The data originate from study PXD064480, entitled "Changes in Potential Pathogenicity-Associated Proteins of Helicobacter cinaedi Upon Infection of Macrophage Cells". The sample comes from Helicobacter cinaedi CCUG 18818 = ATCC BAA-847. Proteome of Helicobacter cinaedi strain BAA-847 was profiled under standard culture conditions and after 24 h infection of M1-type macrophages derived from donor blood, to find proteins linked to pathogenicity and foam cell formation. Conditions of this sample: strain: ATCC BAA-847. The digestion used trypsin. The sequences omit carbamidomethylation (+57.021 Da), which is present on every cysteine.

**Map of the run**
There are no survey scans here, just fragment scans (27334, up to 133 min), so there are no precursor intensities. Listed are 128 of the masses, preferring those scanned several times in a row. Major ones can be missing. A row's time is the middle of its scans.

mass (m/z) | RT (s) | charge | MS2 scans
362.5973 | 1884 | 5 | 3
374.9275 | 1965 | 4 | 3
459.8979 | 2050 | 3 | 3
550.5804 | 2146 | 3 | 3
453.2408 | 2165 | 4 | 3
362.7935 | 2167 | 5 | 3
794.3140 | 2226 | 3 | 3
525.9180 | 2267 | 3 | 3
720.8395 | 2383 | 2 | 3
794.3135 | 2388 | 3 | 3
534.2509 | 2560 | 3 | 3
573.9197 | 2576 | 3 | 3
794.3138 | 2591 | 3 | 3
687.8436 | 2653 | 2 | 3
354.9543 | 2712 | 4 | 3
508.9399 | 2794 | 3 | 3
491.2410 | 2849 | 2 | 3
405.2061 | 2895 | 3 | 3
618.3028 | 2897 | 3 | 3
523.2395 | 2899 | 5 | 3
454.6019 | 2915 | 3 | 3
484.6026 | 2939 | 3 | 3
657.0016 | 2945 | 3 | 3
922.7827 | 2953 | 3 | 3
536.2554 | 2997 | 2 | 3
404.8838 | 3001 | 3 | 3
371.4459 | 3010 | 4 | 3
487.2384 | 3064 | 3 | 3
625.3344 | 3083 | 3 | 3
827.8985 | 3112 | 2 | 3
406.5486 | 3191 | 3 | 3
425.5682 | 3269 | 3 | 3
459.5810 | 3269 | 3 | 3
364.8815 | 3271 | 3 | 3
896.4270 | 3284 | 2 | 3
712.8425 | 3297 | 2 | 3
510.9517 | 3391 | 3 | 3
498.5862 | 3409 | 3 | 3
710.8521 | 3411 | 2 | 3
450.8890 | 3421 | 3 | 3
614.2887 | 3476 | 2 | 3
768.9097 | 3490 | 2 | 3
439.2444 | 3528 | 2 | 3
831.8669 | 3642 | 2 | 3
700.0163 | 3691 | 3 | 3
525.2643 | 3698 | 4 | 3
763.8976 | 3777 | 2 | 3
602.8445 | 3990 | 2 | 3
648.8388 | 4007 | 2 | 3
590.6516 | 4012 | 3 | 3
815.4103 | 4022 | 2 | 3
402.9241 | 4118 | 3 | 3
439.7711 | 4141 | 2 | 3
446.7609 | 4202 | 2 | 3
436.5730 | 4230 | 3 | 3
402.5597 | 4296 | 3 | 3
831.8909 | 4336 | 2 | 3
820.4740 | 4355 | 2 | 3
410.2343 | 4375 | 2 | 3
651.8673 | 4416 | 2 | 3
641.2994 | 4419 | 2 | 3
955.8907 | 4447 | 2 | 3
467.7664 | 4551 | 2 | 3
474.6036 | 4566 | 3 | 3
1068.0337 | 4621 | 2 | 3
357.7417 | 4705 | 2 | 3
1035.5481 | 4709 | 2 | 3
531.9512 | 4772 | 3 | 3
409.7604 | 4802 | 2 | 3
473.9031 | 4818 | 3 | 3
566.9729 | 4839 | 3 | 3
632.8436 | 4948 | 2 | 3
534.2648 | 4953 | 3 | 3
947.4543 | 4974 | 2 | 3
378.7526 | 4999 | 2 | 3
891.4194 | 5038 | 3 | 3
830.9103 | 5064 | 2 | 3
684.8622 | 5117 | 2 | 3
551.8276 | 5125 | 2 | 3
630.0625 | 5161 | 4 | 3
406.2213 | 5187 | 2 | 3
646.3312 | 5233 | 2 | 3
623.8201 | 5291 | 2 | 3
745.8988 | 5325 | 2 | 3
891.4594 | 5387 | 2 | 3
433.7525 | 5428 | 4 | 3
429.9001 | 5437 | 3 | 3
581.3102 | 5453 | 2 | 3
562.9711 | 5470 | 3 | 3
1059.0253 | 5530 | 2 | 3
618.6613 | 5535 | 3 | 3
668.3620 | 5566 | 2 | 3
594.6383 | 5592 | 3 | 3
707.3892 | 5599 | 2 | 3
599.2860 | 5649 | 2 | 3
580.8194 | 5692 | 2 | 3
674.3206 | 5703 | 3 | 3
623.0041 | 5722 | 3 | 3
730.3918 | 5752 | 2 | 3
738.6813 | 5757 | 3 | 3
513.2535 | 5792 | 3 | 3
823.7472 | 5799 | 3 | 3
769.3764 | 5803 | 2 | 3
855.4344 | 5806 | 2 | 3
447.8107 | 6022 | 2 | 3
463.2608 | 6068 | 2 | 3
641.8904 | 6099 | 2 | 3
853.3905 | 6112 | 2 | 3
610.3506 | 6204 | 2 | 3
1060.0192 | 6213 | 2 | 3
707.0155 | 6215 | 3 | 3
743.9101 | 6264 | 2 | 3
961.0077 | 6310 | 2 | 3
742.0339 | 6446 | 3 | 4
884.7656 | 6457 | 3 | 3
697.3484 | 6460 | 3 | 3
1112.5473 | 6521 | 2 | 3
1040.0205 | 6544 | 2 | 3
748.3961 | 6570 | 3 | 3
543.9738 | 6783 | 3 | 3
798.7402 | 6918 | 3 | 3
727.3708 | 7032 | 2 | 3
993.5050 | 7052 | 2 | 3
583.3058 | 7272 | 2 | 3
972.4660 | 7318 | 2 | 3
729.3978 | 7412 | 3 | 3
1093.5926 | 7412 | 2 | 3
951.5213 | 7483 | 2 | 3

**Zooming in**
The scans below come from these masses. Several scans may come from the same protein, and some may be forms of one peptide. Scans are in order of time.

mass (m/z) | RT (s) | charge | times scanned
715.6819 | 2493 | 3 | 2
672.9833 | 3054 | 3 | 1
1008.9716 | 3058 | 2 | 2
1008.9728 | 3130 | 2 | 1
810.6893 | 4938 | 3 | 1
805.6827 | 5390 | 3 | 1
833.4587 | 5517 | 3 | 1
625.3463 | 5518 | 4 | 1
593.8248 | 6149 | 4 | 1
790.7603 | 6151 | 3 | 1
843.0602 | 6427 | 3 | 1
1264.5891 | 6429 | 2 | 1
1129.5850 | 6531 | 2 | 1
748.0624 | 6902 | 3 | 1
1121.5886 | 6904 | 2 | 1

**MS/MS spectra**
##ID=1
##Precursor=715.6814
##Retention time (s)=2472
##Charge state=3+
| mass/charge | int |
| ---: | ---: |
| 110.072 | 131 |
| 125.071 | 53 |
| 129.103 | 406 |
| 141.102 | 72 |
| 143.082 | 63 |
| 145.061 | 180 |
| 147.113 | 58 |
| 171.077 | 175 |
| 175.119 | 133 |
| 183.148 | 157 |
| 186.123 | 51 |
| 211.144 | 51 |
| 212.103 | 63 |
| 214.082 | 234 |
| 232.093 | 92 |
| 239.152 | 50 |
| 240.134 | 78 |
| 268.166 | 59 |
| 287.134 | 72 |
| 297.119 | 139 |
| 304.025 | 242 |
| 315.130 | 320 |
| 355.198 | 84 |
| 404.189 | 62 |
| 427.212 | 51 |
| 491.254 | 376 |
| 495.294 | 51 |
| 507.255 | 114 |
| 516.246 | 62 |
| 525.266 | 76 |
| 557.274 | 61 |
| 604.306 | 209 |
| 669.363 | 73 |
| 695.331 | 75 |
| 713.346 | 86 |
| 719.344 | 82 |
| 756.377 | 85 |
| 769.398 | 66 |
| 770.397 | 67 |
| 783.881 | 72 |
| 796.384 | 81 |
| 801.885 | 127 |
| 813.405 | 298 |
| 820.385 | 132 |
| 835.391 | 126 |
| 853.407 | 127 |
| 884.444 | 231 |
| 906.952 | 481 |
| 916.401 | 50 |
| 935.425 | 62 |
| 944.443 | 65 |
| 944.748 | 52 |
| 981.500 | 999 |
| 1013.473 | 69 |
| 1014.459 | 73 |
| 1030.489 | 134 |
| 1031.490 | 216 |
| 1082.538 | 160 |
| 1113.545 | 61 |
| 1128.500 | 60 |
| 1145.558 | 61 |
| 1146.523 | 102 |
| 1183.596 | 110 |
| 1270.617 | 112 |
Explained peaks: 129.103 = y1-H2O, 145.061 = b2, 147.113 = y1, 183.148 = internal-PL-CO, 186.123 = internal-GK, 211.144 = internal-PL, 214.082 = b3-H2O, 232.093 = b3, 268.166 = internal-PLG, 315.130 = b4-H2O, 355.198 = internal-PLGS, 491.254 = y10++, 495.294 = y4, 525.266 = b6-H2O, 669.363 = y6, 796.384 = y8-NH3, 801.885 = y17++, 813.405 = y8, 884.444 = y9, 906.952 = y19++, 981.500 = y10, 1082.538 = y11, 1146.523 = b13-H2O, 1183.596 = y12, 1270.617 = y13
Proposed peptides:
1. SGSTPLGSSTSTTPAGSSSYGKK (99%)
Protein: Pyruvate flavodoxin oxidoreductase subunit beta (porB, A0AAI8ML96)

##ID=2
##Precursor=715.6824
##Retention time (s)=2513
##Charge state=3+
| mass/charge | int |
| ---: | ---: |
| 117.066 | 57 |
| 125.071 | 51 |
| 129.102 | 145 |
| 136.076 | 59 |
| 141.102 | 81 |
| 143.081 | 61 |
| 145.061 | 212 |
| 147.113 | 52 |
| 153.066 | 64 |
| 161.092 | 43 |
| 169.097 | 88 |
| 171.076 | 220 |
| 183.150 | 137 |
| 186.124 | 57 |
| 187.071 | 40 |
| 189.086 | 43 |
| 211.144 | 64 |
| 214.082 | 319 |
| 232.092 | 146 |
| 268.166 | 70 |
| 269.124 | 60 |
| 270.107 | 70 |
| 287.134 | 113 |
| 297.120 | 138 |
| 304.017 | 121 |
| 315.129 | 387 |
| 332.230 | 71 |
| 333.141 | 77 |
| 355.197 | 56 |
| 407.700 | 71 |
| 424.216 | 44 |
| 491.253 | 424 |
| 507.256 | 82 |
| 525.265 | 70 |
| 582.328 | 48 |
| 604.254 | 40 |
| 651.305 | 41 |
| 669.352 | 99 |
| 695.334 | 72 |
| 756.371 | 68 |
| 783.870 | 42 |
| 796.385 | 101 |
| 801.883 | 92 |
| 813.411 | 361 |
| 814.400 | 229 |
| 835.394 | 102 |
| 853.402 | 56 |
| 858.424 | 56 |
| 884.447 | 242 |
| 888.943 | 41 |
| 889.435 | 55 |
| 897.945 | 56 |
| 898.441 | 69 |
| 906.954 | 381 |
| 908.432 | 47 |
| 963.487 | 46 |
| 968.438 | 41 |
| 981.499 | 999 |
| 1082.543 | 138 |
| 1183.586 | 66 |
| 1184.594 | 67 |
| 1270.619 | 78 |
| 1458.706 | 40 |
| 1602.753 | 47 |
Same precursor as scan 1. Recurring here: scan 1's y9, y10, y10++, y11, y12, y13, y17++ and y19++.
Explained peaks: 117.066 = a2, 129.102 = y1-H2O, 136.076 = immonium Y, 141.102 = internal-PA-CO, 145.061 = b2, 147.113 = y1, 161.092 = internal-ST-CO, 169.097 = internal-PA, 171.076 = internal-ST-H2O, 183.150 = internal-PL-CO, 186.124 = internal-GK, 189.086 = internal-ST, 211.144 = internal-PL, 214.082 = b3-H2O, 232.092 = b3, 268.166 = internal-PLG, 315.129 = b4-H2O, 332.230 = y3, 333.141 = b4, 355.197 = internal-PLGS, 491.253 = y10++, 525.265 = b6-H2O, 582.328 = y5, 669.352 = y6, 796.385 = y8-NH3, 801.883 = y17++, 813.411 = y8, 858.424 = y18++, 884.447 = y9, 897.945 = y19-H2O++, 898.441 = y19-NH3++, 906.954 = y19++, 963.487 = y10-H2O, 981.499 = y10, 1082.543 = y11, 1183.586 = y12, 1184.594 = y12 isotope, 1270.619 = y13, 1458.706 = y15, 1602.753 = y17
Proposed peptides:
1. SGSTPLGSSTSTTPAGSSSYGKK (99%)
Protein: Pyruvate flavodoxin oxidoreductase subunit beta (porB, A0AAI8ML96)

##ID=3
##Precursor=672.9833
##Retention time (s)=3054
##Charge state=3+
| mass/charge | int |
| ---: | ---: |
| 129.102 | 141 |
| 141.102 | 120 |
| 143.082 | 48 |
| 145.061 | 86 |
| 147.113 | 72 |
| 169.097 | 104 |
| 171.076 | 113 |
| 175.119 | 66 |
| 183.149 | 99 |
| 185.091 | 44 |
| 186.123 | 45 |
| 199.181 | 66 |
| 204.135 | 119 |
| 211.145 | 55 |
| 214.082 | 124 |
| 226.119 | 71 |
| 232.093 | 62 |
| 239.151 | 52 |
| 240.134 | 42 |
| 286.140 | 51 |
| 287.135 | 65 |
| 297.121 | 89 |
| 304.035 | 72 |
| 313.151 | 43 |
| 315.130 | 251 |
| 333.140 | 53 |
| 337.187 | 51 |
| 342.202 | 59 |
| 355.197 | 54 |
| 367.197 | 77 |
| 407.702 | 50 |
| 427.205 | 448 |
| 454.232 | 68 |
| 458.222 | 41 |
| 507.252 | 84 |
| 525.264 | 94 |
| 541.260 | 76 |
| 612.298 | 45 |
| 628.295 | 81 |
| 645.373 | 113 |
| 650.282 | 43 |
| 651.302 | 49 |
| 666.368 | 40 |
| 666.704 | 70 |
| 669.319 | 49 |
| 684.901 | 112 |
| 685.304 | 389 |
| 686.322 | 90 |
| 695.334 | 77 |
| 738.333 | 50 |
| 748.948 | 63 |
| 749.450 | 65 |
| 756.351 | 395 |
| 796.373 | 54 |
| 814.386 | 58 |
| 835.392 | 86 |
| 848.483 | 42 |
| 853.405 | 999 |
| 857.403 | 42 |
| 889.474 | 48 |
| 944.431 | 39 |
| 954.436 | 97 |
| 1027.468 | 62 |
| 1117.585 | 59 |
Compared with scan 1, the neutral mass is about 128.09 Da lighter. The peaks in common include scan 1's b2, b3 and y1. Moved by the same mass, divided by the ion's charge: that scan's y4 to 367.197 (y3 here), y6 to 541.260 (y5 here), y9 to 756.351 (y8 here), y10 to 853.405 (y9 here), y10++ to 427.205 (y9++ here).
Explained peaks: 129.102 = y1-H2O, 141.102 = internal-PA-CO, 145.061 = b2, 147.113 = y1, 169.097 = internal-PA, 183.149 = internal-PL-CO, 186.123 = y2-H2O, 204.135 = y2, 211.145 = internal-PL, 214.082 = b3-H2O, 226.119 = internal-PAG, 232.093 = b3, 286.140 = internal-STP, 313.151 = internal-PAGS, 315.130 = b4-H2O, 333.140 = b4, 355.197 = internal-PLGS, 367.197 = y3, 427.205 = y9++, 454.232 = y4, 525.264 = b6-H2O, 541.260 = y5, 628.295 = y6, 669.319 = b8-H2O, 756.351 = y8, 835.392 = y9-H2O, 853.405 = y9, 857.403 = b10-H2O, 944.431 = b11-H2O
Proposed peptides:
1. SGSTPLGSSTSTTPAGSSSYGK (99%)
Protein: Pyruvate flavodoxin oxidoreductase subunit beta (porB, A0AAI8ML96)

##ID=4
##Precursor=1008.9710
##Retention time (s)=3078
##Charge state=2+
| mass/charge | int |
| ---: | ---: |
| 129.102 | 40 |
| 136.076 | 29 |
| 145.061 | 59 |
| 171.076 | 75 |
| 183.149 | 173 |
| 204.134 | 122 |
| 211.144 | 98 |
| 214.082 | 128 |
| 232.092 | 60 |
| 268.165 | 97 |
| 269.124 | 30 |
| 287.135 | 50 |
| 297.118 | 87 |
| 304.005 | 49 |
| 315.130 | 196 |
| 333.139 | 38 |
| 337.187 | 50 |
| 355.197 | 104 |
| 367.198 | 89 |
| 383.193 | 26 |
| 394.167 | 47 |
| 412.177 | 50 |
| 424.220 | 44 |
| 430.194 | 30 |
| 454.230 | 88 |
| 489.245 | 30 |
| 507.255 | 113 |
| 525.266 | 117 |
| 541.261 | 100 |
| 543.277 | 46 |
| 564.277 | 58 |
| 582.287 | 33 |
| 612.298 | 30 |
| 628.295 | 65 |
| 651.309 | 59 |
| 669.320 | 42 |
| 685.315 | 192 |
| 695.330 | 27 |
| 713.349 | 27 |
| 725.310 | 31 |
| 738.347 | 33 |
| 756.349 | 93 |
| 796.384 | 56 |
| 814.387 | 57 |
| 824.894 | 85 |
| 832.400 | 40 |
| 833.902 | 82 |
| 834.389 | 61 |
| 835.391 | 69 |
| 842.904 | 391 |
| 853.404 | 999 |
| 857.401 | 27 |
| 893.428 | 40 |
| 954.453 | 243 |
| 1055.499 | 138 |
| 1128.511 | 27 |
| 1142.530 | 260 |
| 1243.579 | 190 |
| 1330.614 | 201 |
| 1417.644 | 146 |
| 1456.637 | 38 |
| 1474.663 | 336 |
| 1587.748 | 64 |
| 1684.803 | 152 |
The same neutral mass as scan 3, in a different charge state and at about the same time. Shared peaks include scan 3's b4, y2, y3, y4, y5, y6, y8 and y9.
Explained peaks: 129.102 = y1-H2O, 136.076 = immonium Y, 145.061 = b2, 183.149 = internal-PL-CO, 204.134 = y2, 211.144 = internal-PL, 214.082 = b3-H2O, 232.092 = b3, 268.165 = internal-PLG, 315.130 = b4-H2O, 333.139 = b4, 355.197 = internal-PLGS, 367.198 = y3, 430.194 = b5, 454.230 = y4, 525.266 = b6-H2O, 541.261 = y5, 543.277 = b6, 582.287 = b7-H2O, 628.295 = y6, 669.320 = b8-H2O, 685.315 = y7, 738.347 = y8-H2O, 756.349 = y8, 833.902 = y18-H2O++, 834.389 = y18-NH3++, 835.391 = y9-H2O, 842.904 = y18++, 853.404 = y9, 857.401 = b10-H2O, 893.428 = y19++, 954.453 = y10, 1055.499 = y11, 1142.530 = y12, 1243.579 = y13, 1330.614 = y14, 1417.644 = y15, 1474.663 = y16, 1587.748 = y17, 1684.803 = y18
Proposed peptides:
1. SGSTPLGSSTSTTPAGSSSYGK (99%)
Protein: Pyruvate flavodoxin oxidoreductase subunit beta (porB, A0AAI8ML96)

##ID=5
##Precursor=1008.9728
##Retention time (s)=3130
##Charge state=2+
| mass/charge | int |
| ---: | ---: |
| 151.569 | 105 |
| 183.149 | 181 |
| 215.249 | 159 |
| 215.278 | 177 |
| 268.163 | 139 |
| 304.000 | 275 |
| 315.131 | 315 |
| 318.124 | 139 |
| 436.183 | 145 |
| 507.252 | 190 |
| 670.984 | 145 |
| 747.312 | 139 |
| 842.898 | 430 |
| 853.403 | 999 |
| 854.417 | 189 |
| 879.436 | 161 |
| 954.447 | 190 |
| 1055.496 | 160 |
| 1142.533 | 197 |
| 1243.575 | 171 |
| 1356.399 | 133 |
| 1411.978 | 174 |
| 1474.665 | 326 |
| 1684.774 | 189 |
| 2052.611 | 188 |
Same precursor as scan 4. Recurring here: that scan's y9, y10, y11, y12, y13, y16, y18 and y18++.
Explained peaks: 268.163 = internal-PLG, 315.131 = b4-H2O, 842.898 = y18++, 853.403 = y9, 954.447 = y10, 1055.496 = y11, 1142.533 = y12, 1243.575 = y13, 1474.665 = y16, 1684.774 = y18
Proposed peptides:
1. SGSTPLGSSTSTTPAGSSSYGK (90%)
Protein: Pyruvate flavodoxin oxidoreductase subunit beta (porB, A0AAI8ML96)

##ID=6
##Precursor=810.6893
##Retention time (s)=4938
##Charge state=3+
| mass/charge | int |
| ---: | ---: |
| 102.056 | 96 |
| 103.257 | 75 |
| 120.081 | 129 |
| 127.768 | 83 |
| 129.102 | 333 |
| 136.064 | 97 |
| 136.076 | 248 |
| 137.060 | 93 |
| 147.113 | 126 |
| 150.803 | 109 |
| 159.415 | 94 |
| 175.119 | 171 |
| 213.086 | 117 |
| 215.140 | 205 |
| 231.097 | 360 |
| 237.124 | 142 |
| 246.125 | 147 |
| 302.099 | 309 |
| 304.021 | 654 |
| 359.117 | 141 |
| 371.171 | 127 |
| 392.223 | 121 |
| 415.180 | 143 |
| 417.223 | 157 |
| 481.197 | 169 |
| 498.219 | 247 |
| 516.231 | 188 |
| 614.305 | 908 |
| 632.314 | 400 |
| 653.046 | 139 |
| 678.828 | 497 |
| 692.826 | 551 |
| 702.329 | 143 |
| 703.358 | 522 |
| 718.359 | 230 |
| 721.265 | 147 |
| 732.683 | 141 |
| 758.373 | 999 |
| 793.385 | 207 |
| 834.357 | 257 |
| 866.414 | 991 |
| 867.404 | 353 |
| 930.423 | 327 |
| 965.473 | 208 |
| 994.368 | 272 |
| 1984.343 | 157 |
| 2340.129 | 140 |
Explained peaks: 102.056 = immonium E, 136.076 = immonium Y, 175.119 = y1, 417.223 = y4, 614.305 = y6-H2O, 632.314 = y6, 703.358 = y7, 721.265 = b6, 834.357 = b7, 866.414 = y8, 965.473 = y9, 994.368 = b8
Proposed peptides:
1. GHDM[Oxidation]TYICLDNEVYANTGGQR (90%)
Protein: Pyruvate flavodoxin oxidoreductase subunit beta (porB, A0AAI8ML96)

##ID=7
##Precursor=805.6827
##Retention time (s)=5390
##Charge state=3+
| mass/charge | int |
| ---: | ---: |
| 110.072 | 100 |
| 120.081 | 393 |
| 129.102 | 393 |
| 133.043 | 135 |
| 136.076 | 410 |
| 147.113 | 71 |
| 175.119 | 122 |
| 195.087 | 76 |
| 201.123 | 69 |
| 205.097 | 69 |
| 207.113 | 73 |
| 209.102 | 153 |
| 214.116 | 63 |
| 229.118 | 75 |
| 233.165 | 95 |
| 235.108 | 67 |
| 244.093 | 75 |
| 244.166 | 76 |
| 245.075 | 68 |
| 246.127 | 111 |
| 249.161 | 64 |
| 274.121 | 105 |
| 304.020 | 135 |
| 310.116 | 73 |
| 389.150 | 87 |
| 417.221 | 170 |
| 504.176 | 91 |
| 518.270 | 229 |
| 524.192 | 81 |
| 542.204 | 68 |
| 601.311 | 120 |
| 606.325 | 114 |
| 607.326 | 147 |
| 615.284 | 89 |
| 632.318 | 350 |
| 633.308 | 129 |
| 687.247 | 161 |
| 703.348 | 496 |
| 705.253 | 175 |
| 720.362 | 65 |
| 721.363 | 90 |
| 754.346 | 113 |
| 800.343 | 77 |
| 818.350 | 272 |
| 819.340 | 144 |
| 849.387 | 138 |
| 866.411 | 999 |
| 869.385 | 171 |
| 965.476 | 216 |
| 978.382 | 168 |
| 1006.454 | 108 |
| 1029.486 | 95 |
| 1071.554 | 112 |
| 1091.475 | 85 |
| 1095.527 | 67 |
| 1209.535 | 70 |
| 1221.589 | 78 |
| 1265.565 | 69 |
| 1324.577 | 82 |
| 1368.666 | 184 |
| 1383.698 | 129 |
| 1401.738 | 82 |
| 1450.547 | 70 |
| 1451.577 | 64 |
Relative to scan 6, the neutral mass is about 15.02 Da lighter. Recurring here: scan 6's y1, y4, y6, y7, y8 and y9.
Explained peaks: 110.072 = immonium H, 133.043 = immonium C(cam), 136.076 = immonium Y, 175.119 = y1, 195.087 = b2, 201.123 = internal-LD-CO, 207.113 = internal-YA-CO, 229.118 = internal-LD, 235.108 = internal-YA, 245.075 = internal-N[Deamidated]E, 246.127 = internal-IC-CO, 274.121 = internal-IC, 310.116 = b3, 389.150 = internal-CLD, 417.221 = y4, 504.176 = internal-CLDN[Deamidated], 518.270 = y5, 524.192 = b5-H2O, 542.204 = b5, 615.284 = y6-NH3, 632.318 = y6, 687.247 = b6-H2O, 703.348 = y7, 800.343 = b7-H2O, 818.350 = b7, 849.387 = y8-NH3, 866.411 = y8, 965.476 = y9, 978.382 = b8, 1091.475 = b9, 1209.535 = y11, 1324.577 = y12, 1450.547 = b12
Proposed peptides:
1. GHDMTYICLDN[Deamidated]EVYANTGGQR (95%)
Protein: Pyruvate flavodoxin oxidoreductase subunit beta (porB, A0AAI8ML96)

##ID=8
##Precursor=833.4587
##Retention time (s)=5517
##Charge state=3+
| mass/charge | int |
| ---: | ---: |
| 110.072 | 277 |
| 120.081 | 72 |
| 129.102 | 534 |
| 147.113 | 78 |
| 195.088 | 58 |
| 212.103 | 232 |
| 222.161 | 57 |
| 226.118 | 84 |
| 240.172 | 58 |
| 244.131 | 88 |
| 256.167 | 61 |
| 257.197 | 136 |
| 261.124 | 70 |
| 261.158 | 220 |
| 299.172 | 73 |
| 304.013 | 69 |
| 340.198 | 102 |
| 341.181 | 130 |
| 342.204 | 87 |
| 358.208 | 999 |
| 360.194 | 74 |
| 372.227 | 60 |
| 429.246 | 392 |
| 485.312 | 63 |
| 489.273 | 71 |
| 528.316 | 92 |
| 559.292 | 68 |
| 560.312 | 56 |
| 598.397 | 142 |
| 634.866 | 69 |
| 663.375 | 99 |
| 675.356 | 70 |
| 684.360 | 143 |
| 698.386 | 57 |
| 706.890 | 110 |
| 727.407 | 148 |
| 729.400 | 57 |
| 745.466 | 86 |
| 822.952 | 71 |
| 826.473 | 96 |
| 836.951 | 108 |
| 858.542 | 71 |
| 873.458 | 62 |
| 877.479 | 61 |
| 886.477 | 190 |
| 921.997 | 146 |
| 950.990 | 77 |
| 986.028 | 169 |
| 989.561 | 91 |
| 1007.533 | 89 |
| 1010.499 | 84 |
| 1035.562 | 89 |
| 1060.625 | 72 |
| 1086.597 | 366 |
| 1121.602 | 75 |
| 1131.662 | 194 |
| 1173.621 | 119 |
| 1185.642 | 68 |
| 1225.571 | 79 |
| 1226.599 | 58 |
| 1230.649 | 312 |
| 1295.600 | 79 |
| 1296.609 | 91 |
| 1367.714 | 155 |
Explained peaks: 110.072 = immonium H, 120.081 = immonium F, 129.102 = b2++, 147.113 = y1, 195.088 = internal-HG, 212.103 = internal-PN, 240.172 = b2-NH3, 244.131 = y2-NH3, 257.197 = b2, 261.124 = internal-PY, 261.158 = y2, 299.172 = internal-VAQ, 340.198 = y3-H2O, 341.181 = y3-NH3, 342.204 = internal-DLL, 358.208 = y3, 360.194 = internal-PYV, 372.227 = b3, 429.246 = y4, 485.312 = b4, 489.273 = internal-DLLF, 528.316 = y5, 559.292 = internal-PYVAQ, 598.397 = b5, 634.866 = b11++, 663.375 = b12++, 675.356 = y13-H2O++, 684.360 = y13++, 698.386 = b13-NH3++, 706.890 = b13++, 727.407 = y7, 745.466 = b6, 826.473 = y8, 836.951 = b15++, 858.542 = b7, 877.479 = b16-H2O++, 886.477 = b16++, 921.997 = b17++, 950.990 = y18++, 986.028 = b18++, 989.561 = y9, 1007.533 = y19++, 1035.562 = b19++, 1060.625 = b9, 1086.597 = y10, 1121.602 = y21++, 1131.662 = b10, 1173.621 = y11, 1185.642 = y22++, 1230.649 = y12, 1367.714 = y13
Proposed peptides:
1. KKDLLFIMAAHGSPYVAQVAPNK (99%)
Protein: Pyruvate flavodoxin oxidoreductase subunit beta (porB, A0AAI8ML96)

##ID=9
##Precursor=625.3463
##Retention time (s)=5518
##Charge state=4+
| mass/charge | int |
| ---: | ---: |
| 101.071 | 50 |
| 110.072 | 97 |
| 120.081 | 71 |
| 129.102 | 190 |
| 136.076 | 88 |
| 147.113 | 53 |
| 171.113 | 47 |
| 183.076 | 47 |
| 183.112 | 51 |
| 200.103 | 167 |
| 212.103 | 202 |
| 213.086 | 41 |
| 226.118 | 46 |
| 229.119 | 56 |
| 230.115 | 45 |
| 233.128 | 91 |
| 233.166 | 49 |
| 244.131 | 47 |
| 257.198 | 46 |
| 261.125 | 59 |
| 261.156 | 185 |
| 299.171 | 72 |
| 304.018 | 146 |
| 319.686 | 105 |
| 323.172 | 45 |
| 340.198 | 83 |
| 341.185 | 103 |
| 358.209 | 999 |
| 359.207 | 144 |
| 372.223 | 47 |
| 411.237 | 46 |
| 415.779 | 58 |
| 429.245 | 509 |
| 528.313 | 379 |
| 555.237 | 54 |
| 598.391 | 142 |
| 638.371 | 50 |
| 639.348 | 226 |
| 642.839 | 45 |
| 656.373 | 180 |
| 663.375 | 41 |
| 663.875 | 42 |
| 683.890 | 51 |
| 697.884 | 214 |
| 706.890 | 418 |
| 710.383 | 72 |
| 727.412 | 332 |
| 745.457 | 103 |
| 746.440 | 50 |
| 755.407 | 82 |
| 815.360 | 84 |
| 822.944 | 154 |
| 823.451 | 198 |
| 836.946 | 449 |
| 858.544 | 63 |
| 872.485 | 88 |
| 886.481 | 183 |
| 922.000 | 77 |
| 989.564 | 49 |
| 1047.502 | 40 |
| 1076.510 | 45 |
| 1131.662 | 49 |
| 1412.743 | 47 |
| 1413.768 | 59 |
Same neutral mass as scan 8, in a different charge state and at about the same time. The peaks in common include that scan's b16++, b17++, y1, y2, y3, y4, y5 and y7.
Explained peaks: 101.071 = immonium Q, 110.072 = immonium H, 120.081 = immonium F, 129.102 = b2++, 136.076 = immonium Y, 147.113 = y1, 171.113 = internal-VA, 200.103 = internal-AQ, 212.103 = internal-PN, 229.119 = internal-DL, 233.128 = internal-PY-CO, 244.131 = y2-NH3, 257.198 = b2, 261.125 = internal-PY, 261.156 = y2, 299.171 = internal-VAQ, 340.198 = y3-H2O, 341.185 = y3-NH3, 358.209 = y3, 372.223 = b3, 411.237 = y4-H2O, 429.245 = y4, 528.313 = y5, 598.391 = b5, 639.348 = y6-NH3, 656.373 = y6, 663.375 = b12++, 663.875 = b12++ isotope, 697.884 = b13-H2O++, 706.890 = b13++, 710.383 = y7-NH3, 727.412 = y7, 745.457 = b6, 755.407 = b14++, 836.946 = b15++, 858.544 = b7, 886.481 = b16++, 922.000 = b17++, 1131.662 = b10
Proposed peptides:
1. KKDLLFIMAAHGSPYVAQVAPNK (99%)
Protein: Pyruvate flavodoxin oxidoreductase subunit beta (porB, A0AAI8ML96)

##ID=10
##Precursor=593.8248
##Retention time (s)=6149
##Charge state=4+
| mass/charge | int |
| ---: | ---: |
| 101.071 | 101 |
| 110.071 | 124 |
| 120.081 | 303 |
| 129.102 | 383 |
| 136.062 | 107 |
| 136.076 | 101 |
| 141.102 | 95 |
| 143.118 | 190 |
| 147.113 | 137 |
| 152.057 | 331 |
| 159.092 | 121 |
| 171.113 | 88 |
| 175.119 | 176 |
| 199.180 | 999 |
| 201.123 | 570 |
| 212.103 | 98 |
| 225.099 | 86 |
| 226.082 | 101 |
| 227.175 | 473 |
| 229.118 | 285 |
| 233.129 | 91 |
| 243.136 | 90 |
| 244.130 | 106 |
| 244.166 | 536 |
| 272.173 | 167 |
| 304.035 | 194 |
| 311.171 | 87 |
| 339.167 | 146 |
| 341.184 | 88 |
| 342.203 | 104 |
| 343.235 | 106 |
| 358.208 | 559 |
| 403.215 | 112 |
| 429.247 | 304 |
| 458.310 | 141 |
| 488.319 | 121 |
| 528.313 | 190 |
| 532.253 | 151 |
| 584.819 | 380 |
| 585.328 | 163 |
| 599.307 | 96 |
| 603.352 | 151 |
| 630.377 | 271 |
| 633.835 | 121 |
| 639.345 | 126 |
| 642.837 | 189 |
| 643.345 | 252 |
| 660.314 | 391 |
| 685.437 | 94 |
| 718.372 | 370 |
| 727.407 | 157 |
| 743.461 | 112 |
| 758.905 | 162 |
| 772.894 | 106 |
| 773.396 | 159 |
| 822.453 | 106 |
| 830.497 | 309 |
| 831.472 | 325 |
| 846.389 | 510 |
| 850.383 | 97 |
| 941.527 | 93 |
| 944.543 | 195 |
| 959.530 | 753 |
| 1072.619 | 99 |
Explained peaks: 101.071 = immonium Q, 110.071 = immonium H, 120.081 = immonium F, 129.102 = y1-H2O, 136.076 = immonium Y, 147.113 = y1, 244.130 = b2, 341.184 = y3-NH3, 358.208 = y3, 429.247 = y4, 528.313 = y5, 633.835 = b12-H2O++, 639.345 = y6-NH3, 642.837 = b12++, 727.407 = y7, 772.894 = b14++, 773.396 = b14++ isotope
Proposed peptides:
1. KDLLFIMAAHGSPYVAQVAPNK at M+2 (90%)
Protein: Pyruvate flavodoxin oxidoreductase subunit beta (porB, A0AAI8ML96)

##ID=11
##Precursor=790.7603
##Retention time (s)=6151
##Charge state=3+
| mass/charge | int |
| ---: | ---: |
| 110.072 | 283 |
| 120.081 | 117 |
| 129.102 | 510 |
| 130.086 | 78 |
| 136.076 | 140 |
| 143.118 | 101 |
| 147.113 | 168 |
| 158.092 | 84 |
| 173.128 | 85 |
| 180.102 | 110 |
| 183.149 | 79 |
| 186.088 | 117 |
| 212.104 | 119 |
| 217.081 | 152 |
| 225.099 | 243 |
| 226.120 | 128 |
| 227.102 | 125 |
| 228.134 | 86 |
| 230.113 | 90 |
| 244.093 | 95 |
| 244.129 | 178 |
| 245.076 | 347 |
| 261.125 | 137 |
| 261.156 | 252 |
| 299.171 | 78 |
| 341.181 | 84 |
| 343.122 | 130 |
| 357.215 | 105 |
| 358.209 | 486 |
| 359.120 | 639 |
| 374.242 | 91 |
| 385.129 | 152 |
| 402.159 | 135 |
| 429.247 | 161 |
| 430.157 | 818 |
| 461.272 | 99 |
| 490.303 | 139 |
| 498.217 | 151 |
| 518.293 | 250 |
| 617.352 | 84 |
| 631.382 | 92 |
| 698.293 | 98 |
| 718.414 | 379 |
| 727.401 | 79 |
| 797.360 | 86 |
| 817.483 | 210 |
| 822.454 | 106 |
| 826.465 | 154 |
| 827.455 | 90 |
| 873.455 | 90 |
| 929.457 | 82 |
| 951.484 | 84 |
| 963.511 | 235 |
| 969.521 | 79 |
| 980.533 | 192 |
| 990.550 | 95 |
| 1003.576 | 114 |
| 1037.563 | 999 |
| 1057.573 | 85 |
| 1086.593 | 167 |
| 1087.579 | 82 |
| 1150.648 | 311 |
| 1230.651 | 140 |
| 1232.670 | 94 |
Relative to scan 8, this peptide measures about 128.10 Da lighter. Recurring here: scan 8's y1, y2, y3, y4, y7, y10 and y12. Shifted by that mass: that scan's b3 to 244.129 (b2 here), b4 to 357.215 (b3 here), b10 to 1003.576 (b9 here).
Explained peaks: 110.072 = immonium H, 120.081 = immonium F, 129.102 = y1-H2O, 130.086 = y1-NH3, 136.076 = immonium Y, 147.113 = y1, 226.120 = b2-H2O, 227.102 = b2-NH3, 244.129 = b2, 261.156 = y2, 299.171 = internal-VAQ, 341.181 = y3-NH3, 357.215 = b3, 358.209 = y3, 374.242 = internal-LLF, 429.247 = y4, 727.401 = y7, 1003.576 = b9, 1086.593 = y10, 1230.651 = y12
Proposed peptides:
1. KDLLFIMAAHGSPYVAQVAPNK (99%)
Protein: Pyruvate flavodoxin oxidoreductase subunit beta (porB, A0AAI8ML96)

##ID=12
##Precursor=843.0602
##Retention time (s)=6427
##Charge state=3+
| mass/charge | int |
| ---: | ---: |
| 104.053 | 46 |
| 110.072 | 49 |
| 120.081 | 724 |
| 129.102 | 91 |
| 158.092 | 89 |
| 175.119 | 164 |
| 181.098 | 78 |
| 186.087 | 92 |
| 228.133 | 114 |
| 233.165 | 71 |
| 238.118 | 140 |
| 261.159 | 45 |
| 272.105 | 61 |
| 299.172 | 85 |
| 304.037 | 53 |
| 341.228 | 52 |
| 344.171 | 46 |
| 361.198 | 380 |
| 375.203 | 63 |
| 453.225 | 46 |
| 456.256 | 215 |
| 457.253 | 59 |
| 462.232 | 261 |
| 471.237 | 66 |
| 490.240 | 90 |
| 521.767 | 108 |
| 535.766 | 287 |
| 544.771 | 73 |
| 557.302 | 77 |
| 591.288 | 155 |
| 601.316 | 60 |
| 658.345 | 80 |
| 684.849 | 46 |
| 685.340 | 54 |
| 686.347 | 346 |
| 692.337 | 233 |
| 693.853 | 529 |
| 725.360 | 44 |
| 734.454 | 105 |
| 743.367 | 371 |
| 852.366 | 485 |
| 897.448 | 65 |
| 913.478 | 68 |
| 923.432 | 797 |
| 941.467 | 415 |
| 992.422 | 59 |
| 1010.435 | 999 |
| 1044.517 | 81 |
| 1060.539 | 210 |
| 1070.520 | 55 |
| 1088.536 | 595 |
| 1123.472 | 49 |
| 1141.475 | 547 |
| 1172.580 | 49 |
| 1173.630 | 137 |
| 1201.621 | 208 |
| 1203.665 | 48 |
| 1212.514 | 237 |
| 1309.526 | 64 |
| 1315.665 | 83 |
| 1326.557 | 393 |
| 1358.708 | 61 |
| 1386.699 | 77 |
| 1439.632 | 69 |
Explained peaks: 104.053 = immonium M, 120.081 = immonium F, 158.092 = y1-NH3, 175.119 = y1, 186.087 = internal-NA, 228.133 = internal-IN, 233.165 = internal-FI-CO, 261.159 = internal-FI, 299.172 = internal-INA, 341.228 = b3, 344.171 = y2-NH3, 361.198 = y2, 375.203 = internal-FIN, 456.256 = b4, 462.232 = b9-H2O++, 471.237 = b9++, 490.240 = y3, 535.766 = b10-H2O++, 544.771 = b10++, 557.302 = b5, 591.288 = y4, 601.316 = b11++, 684.849 = b13-H2O++, 685.340 = b13-NH3++, 686.347 = b6, 692.337 = y5, 693.853 = b13++, 725.360 = b7-H2O, 743.367 = b7, 852.366 = y6, 913.478 = a9, 941.467 = b9, 992.422 = y8-H2O, 1010.435 = y8, 1060.539 = a10, 1070.520 = b10-H2O, 1088.536 = b10, 1123.472 = y9-H2O, 1141.475 = y9, 1173.630 = a11, 1201.621 = b11, 1212.514 = y10, 1309.526 = y11-NH3, 1315.665 = b12, 1326.557 = y11, 1358.708 = a13, 1386.699 = b13, 1439.632 = y12
Proposed peptides:
1. RAIDTEGPTFINAMSACTTEWR (99%)
Protein: Pyruvate flavodoxin oxidoreductase subunit beta (porB, A0AAI8ML96)

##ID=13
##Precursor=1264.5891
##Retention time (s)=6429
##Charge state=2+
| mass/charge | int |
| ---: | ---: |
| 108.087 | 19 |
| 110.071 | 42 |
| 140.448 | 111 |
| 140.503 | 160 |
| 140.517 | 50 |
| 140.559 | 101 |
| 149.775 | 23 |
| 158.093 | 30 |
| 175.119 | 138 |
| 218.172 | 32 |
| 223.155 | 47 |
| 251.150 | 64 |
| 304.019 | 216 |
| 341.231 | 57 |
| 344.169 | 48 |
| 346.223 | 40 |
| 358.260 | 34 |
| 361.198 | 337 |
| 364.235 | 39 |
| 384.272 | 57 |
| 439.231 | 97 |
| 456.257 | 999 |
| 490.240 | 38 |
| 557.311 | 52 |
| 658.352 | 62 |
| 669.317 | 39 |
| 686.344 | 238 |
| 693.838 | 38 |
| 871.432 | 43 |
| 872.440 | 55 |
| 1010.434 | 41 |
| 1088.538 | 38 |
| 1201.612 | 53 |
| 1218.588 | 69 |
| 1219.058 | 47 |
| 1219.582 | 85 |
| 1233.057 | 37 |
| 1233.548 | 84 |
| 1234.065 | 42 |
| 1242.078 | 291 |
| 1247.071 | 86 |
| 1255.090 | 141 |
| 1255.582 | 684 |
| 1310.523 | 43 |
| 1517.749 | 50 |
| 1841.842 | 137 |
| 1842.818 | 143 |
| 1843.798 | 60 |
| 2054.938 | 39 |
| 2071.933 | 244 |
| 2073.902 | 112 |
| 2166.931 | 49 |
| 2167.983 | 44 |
Explained peaks: 158.093 = y1-NH3, 175.119 = y1, 341.231 = b3, 344.169 = y2-NH3, 361.198 = y2, 439.231 = b4-NH3, 456.257 = b4, 490.240 = y3, 557.311 = b5, 658.352 = a6, 669.317 = b6-NH3, 686.344 = b6, 1010.434 = y8, 1088.538 = b10, 1201.612 = b11, 1255.090 = p-H2O++, 1255.582 = p-NH3++, 1517.749 = b14, 1841.842 = y16, 2071.933 = y18
Proposed peptides:
1. RAIDTEGPTFINAMSACTTEWR at M+1 (90%)
Protein: Pyruvate flavodoxin oxidoreductase subunit beta (porB, A0AAI8ML96)

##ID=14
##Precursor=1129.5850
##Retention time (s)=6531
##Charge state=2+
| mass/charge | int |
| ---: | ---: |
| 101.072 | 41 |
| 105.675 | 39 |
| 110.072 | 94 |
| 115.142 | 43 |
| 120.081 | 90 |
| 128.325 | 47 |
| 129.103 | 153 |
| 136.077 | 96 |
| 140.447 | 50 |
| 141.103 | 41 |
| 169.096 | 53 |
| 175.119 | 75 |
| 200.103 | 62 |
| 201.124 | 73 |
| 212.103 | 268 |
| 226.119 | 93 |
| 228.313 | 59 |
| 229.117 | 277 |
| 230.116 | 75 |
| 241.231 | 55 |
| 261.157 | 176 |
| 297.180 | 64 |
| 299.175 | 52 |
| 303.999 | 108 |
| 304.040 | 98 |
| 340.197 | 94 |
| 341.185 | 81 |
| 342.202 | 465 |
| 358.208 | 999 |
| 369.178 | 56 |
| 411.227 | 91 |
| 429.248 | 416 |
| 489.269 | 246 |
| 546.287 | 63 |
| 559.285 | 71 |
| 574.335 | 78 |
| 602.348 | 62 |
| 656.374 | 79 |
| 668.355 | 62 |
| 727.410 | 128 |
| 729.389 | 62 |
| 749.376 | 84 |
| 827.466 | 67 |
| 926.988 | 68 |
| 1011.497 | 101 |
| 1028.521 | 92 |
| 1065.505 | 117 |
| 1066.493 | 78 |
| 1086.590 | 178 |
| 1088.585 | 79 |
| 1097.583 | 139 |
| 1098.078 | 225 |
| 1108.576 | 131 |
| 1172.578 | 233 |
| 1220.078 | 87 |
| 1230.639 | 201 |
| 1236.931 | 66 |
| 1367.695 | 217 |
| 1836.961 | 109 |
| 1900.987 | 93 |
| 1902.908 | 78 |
Compared with scan 11, this peptide measures about 112.10 Da lighter. The peaks in common include scan 11's y2, y3, y4, y7, y10 and y12.
Explained peaks: 101.072 = immonium Q, 110.072 = immonium H, 120.081 = immonium F, 129.103 = y1-H2O, 136.077 = immonium Y, 141.103 = internal-AP-CO, 169.096 = internal-AP, 200.103 = internal-AQ, 201.124 = a2, 212.103 = internal-PN, 229.117 = b2, 261.157 = y2, 340.197 = y3-H2O, 341.185 = y3-NH3, 342.202 = b3, 358.208 = y3, 429.248 = y4, 489.269 = b4, 559.285 = internal-PYVAQ, 602.348 = b5, 656.374 = y6, 727.410 = y7, 749.376 = b6, 827.466 = b8-CH4SO, 1028.521 = b9, 1086.590 = y10, 1097.583 = p-CH4SO++, 1098.078 = p-CH4SO++ isotope, 1108.576 = b11-CH4SO, 1172.578 = b11, 1230.639 = y12, 1367.695 = y13, 1836.961 = b18-CH4SO, 1900.987 = b18
Proposed peptides:
1. DLLFIM[Oxidation]AAHGSPYVAQVAPNK (99%)
Protein: Pyruvate flavodoxin oxidoreductase subunit beta (porB, A0AAI8ML96)

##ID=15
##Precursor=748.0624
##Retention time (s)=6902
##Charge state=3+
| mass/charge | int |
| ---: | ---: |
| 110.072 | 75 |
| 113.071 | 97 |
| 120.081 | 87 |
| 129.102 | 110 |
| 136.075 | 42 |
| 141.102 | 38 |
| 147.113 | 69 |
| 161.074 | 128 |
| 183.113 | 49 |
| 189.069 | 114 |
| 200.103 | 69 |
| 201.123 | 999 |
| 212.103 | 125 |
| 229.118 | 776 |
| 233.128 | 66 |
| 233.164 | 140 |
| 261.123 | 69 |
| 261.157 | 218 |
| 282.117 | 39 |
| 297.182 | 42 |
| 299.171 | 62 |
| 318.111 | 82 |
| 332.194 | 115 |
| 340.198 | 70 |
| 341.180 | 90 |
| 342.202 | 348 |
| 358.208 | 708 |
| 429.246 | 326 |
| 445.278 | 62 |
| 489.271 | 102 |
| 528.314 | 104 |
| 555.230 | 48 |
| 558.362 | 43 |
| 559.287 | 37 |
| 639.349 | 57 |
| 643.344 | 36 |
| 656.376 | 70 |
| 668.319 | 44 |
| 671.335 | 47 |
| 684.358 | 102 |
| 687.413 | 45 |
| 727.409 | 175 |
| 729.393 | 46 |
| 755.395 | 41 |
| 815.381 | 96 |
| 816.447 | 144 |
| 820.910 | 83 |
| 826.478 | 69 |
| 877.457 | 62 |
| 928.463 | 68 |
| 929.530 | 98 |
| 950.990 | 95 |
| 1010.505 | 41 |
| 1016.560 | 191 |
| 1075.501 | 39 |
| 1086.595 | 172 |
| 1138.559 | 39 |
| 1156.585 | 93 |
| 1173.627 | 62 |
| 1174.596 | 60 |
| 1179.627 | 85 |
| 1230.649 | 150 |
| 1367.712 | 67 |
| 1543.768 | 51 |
Relative to scan 14, the neutral mass is about 15.99 Da lighter. The peaks in common include that scan's y2, y3, y4, y6, y7, y10, y12 and y13. Moved by the same mass: scan 14's b11 to 1156.585.
Explained peaks: 110.072 = immonium H, 120.081 = immonium F, 129.102 = y1-H2O, 136.075 = immonium Y, 147.113 = y1, 200.103 = internal-AQ, 201.123 = a2, 212.103 = internal-PN, 229.118 = b2, 233.128 = internal-PY-CO, 261.123 = internal-PY, 261.157 = y2, 282.117 = internal-HGS, 299.171 = internal-VAQ, 340.198 = y3-H2O, 341.180 = y3-NH3, 342.202 = b3, 358.208 = y3, 429.246 = y4, 489.271 = b4, 528.314 = y5, 559.287 = internal-PYVAQ, 639.349 = y6-NH3, 656.376 = y6, 684.358 = y13++, 727.409 = y7, 755.395 = y15++, 820.910 = y16++, 826.478 = y8, 877.457 = y17++, 950.990 = y18++, 1086.595 = y10, 1156.585 = b11, 1173.627 = y11, 1230.649 = y12, 1367.712 = y13
Proposed peptides:
1. DLLFIMAAHGSPYVAQVAPNK (99%)
Protein: Pyruvate flavodoxin oxidoreductase subunit beta (porB, A0AAI8ML96)
Looks chimeric with: GMEYSIEELLGQK/2 at m/z 748.87, with 189.069 = b2, 318.111 = b3, 332.194 = y3, 445.278 = y4, 558.362 = y5, 816.447 = y7, 929.530 = y8, 1016.560 = y9, 1179.627 = y10

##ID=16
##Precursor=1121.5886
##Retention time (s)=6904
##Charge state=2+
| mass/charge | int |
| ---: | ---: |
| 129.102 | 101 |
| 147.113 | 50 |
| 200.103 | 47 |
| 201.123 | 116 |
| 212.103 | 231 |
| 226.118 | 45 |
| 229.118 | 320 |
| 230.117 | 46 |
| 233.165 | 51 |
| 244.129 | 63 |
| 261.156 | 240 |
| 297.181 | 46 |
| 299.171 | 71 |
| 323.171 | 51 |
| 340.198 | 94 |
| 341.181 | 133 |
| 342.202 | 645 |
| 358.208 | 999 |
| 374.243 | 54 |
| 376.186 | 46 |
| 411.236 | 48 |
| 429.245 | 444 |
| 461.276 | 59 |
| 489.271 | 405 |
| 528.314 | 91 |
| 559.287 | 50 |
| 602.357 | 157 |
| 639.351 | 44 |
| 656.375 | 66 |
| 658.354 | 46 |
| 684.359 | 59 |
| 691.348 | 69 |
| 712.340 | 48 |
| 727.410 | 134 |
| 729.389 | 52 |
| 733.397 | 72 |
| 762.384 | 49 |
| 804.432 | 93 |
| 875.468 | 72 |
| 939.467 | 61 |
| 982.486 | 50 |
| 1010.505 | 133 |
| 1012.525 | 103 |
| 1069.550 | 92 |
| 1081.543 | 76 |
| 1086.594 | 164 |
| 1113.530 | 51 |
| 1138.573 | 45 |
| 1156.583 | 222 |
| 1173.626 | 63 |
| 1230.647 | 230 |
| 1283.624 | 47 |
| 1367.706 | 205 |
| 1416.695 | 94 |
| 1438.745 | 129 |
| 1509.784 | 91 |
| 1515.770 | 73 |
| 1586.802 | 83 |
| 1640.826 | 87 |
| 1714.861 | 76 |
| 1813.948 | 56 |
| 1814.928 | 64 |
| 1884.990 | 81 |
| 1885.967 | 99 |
Same neutral mass as scan 15, in a different charge state and at about the same time. The peaks in common include scan 15's y5, y6, y7, y10, y11, y12, y13 and y13++.
Explained peaks: 129.102 = y1-H2O, 147.113 = y1, 200.103 = internal-AQ, 201.123 = a2, 212.103 = internal-PN, 229.118 = b2, 244.129 = y2-NH3, 261.156 = y2, 299.171 = internal-VAQ, 340.198 = y3-H2O, 341.181 = y3-NH3, 342.202 = b3, 358.208 = y3, 374.243 = internal-LLF, 411.236 = y4-H2O, 429.245 = y4, 461.276 = a4, 489.271 = b4, 528.314 = y5, 559.287 = internal-PYVAQ, 602.357 = b5, 639.351 = y6-NH3, 656.375 = y6, 658.354 = internal-PYVAQV, 684.359 = y13++, 727.410 = y7, 733.397 = b6, 804.432 = b7, 875.468 = b8, 1012.525 = b9, 1069.550 = b10, 1086.594 = y10, 1138.573 = b11-H2O, 1156.583 = b11, 1173.626 = y11, 1230.647 = y12, 1367.706 = y13, 1416.695 = b13, 1438.745 = y14, 1509.784 = y15, 1515.770 = b14, 1586.802 = b15, 1640.826 = y16, 1714.861 = b16
Proposed peptides:
1. DLLFIMAAHGSPYVAQVAPNK (99%)
Protein: Pyruvate flavodoxin oxidoreductase subunit beta (porB, A0AAI8ML96)

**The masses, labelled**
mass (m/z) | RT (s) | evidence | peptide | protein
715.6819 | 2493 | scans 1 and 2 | SGSTPLGSSTSTTPAGSSSYGKK | porB
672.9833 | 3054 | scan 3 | SGSTPLGSSTSTTPAGSSSYGK | porB
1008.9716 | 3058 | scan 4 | SGSTPLGSSTSTTPAGSSSYGK | porB
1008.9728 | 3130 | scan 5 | SGSTPLGSSTSTTPAGSSSYGK | porB
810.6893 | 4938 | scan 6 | GHDM[Oxidation]TYICLDNEVYANTGGQR | porB
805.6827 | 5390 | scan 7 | GHDMTYICLDN[Deamidated]EVYANTGGQR | porB
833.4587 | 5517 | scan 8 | KKDLLFIMAAHGSPYVAQVAPNK | porB
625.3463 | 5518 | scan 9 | KKDLLFIMAAHGSPYVAQVAPNK | porB
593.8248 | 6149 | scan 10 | KDLLFIMAAHGSPYVAQVAPNK at M+2 | porB
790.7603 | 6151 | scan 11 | KDLLFIMAAHGSPYVAQVAPNK | porB
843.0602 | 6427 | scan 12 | RAIDTEGPTFINAMSACTTEWR | porB
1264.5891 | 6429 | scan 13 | RAIDTEGPTFINAMSACTTEWR at M+1 | porB
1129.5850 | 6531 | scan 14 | DLLFIM[Oxidation]AAHGSPYVAQVAPNK | porB
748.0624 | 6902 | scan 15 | DLLFIMAAHGSPYVAQVAPNK | porB
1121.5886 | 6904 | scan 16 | DLLFIMAAHGSPYVAQVAPNK | porB

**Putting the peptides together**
- Scans 1, 2, 3, 4, 5, 6, 7, 8, 9, 10, 11, 12, 13, 14, 15 and 16: 7 peptides of Pyruvate flavodoxin oxidoreductase subunit beta (porB, A0AAI8ML96). These scans cover residues 129-172, 175-197 and 207-228 of its 315 residues.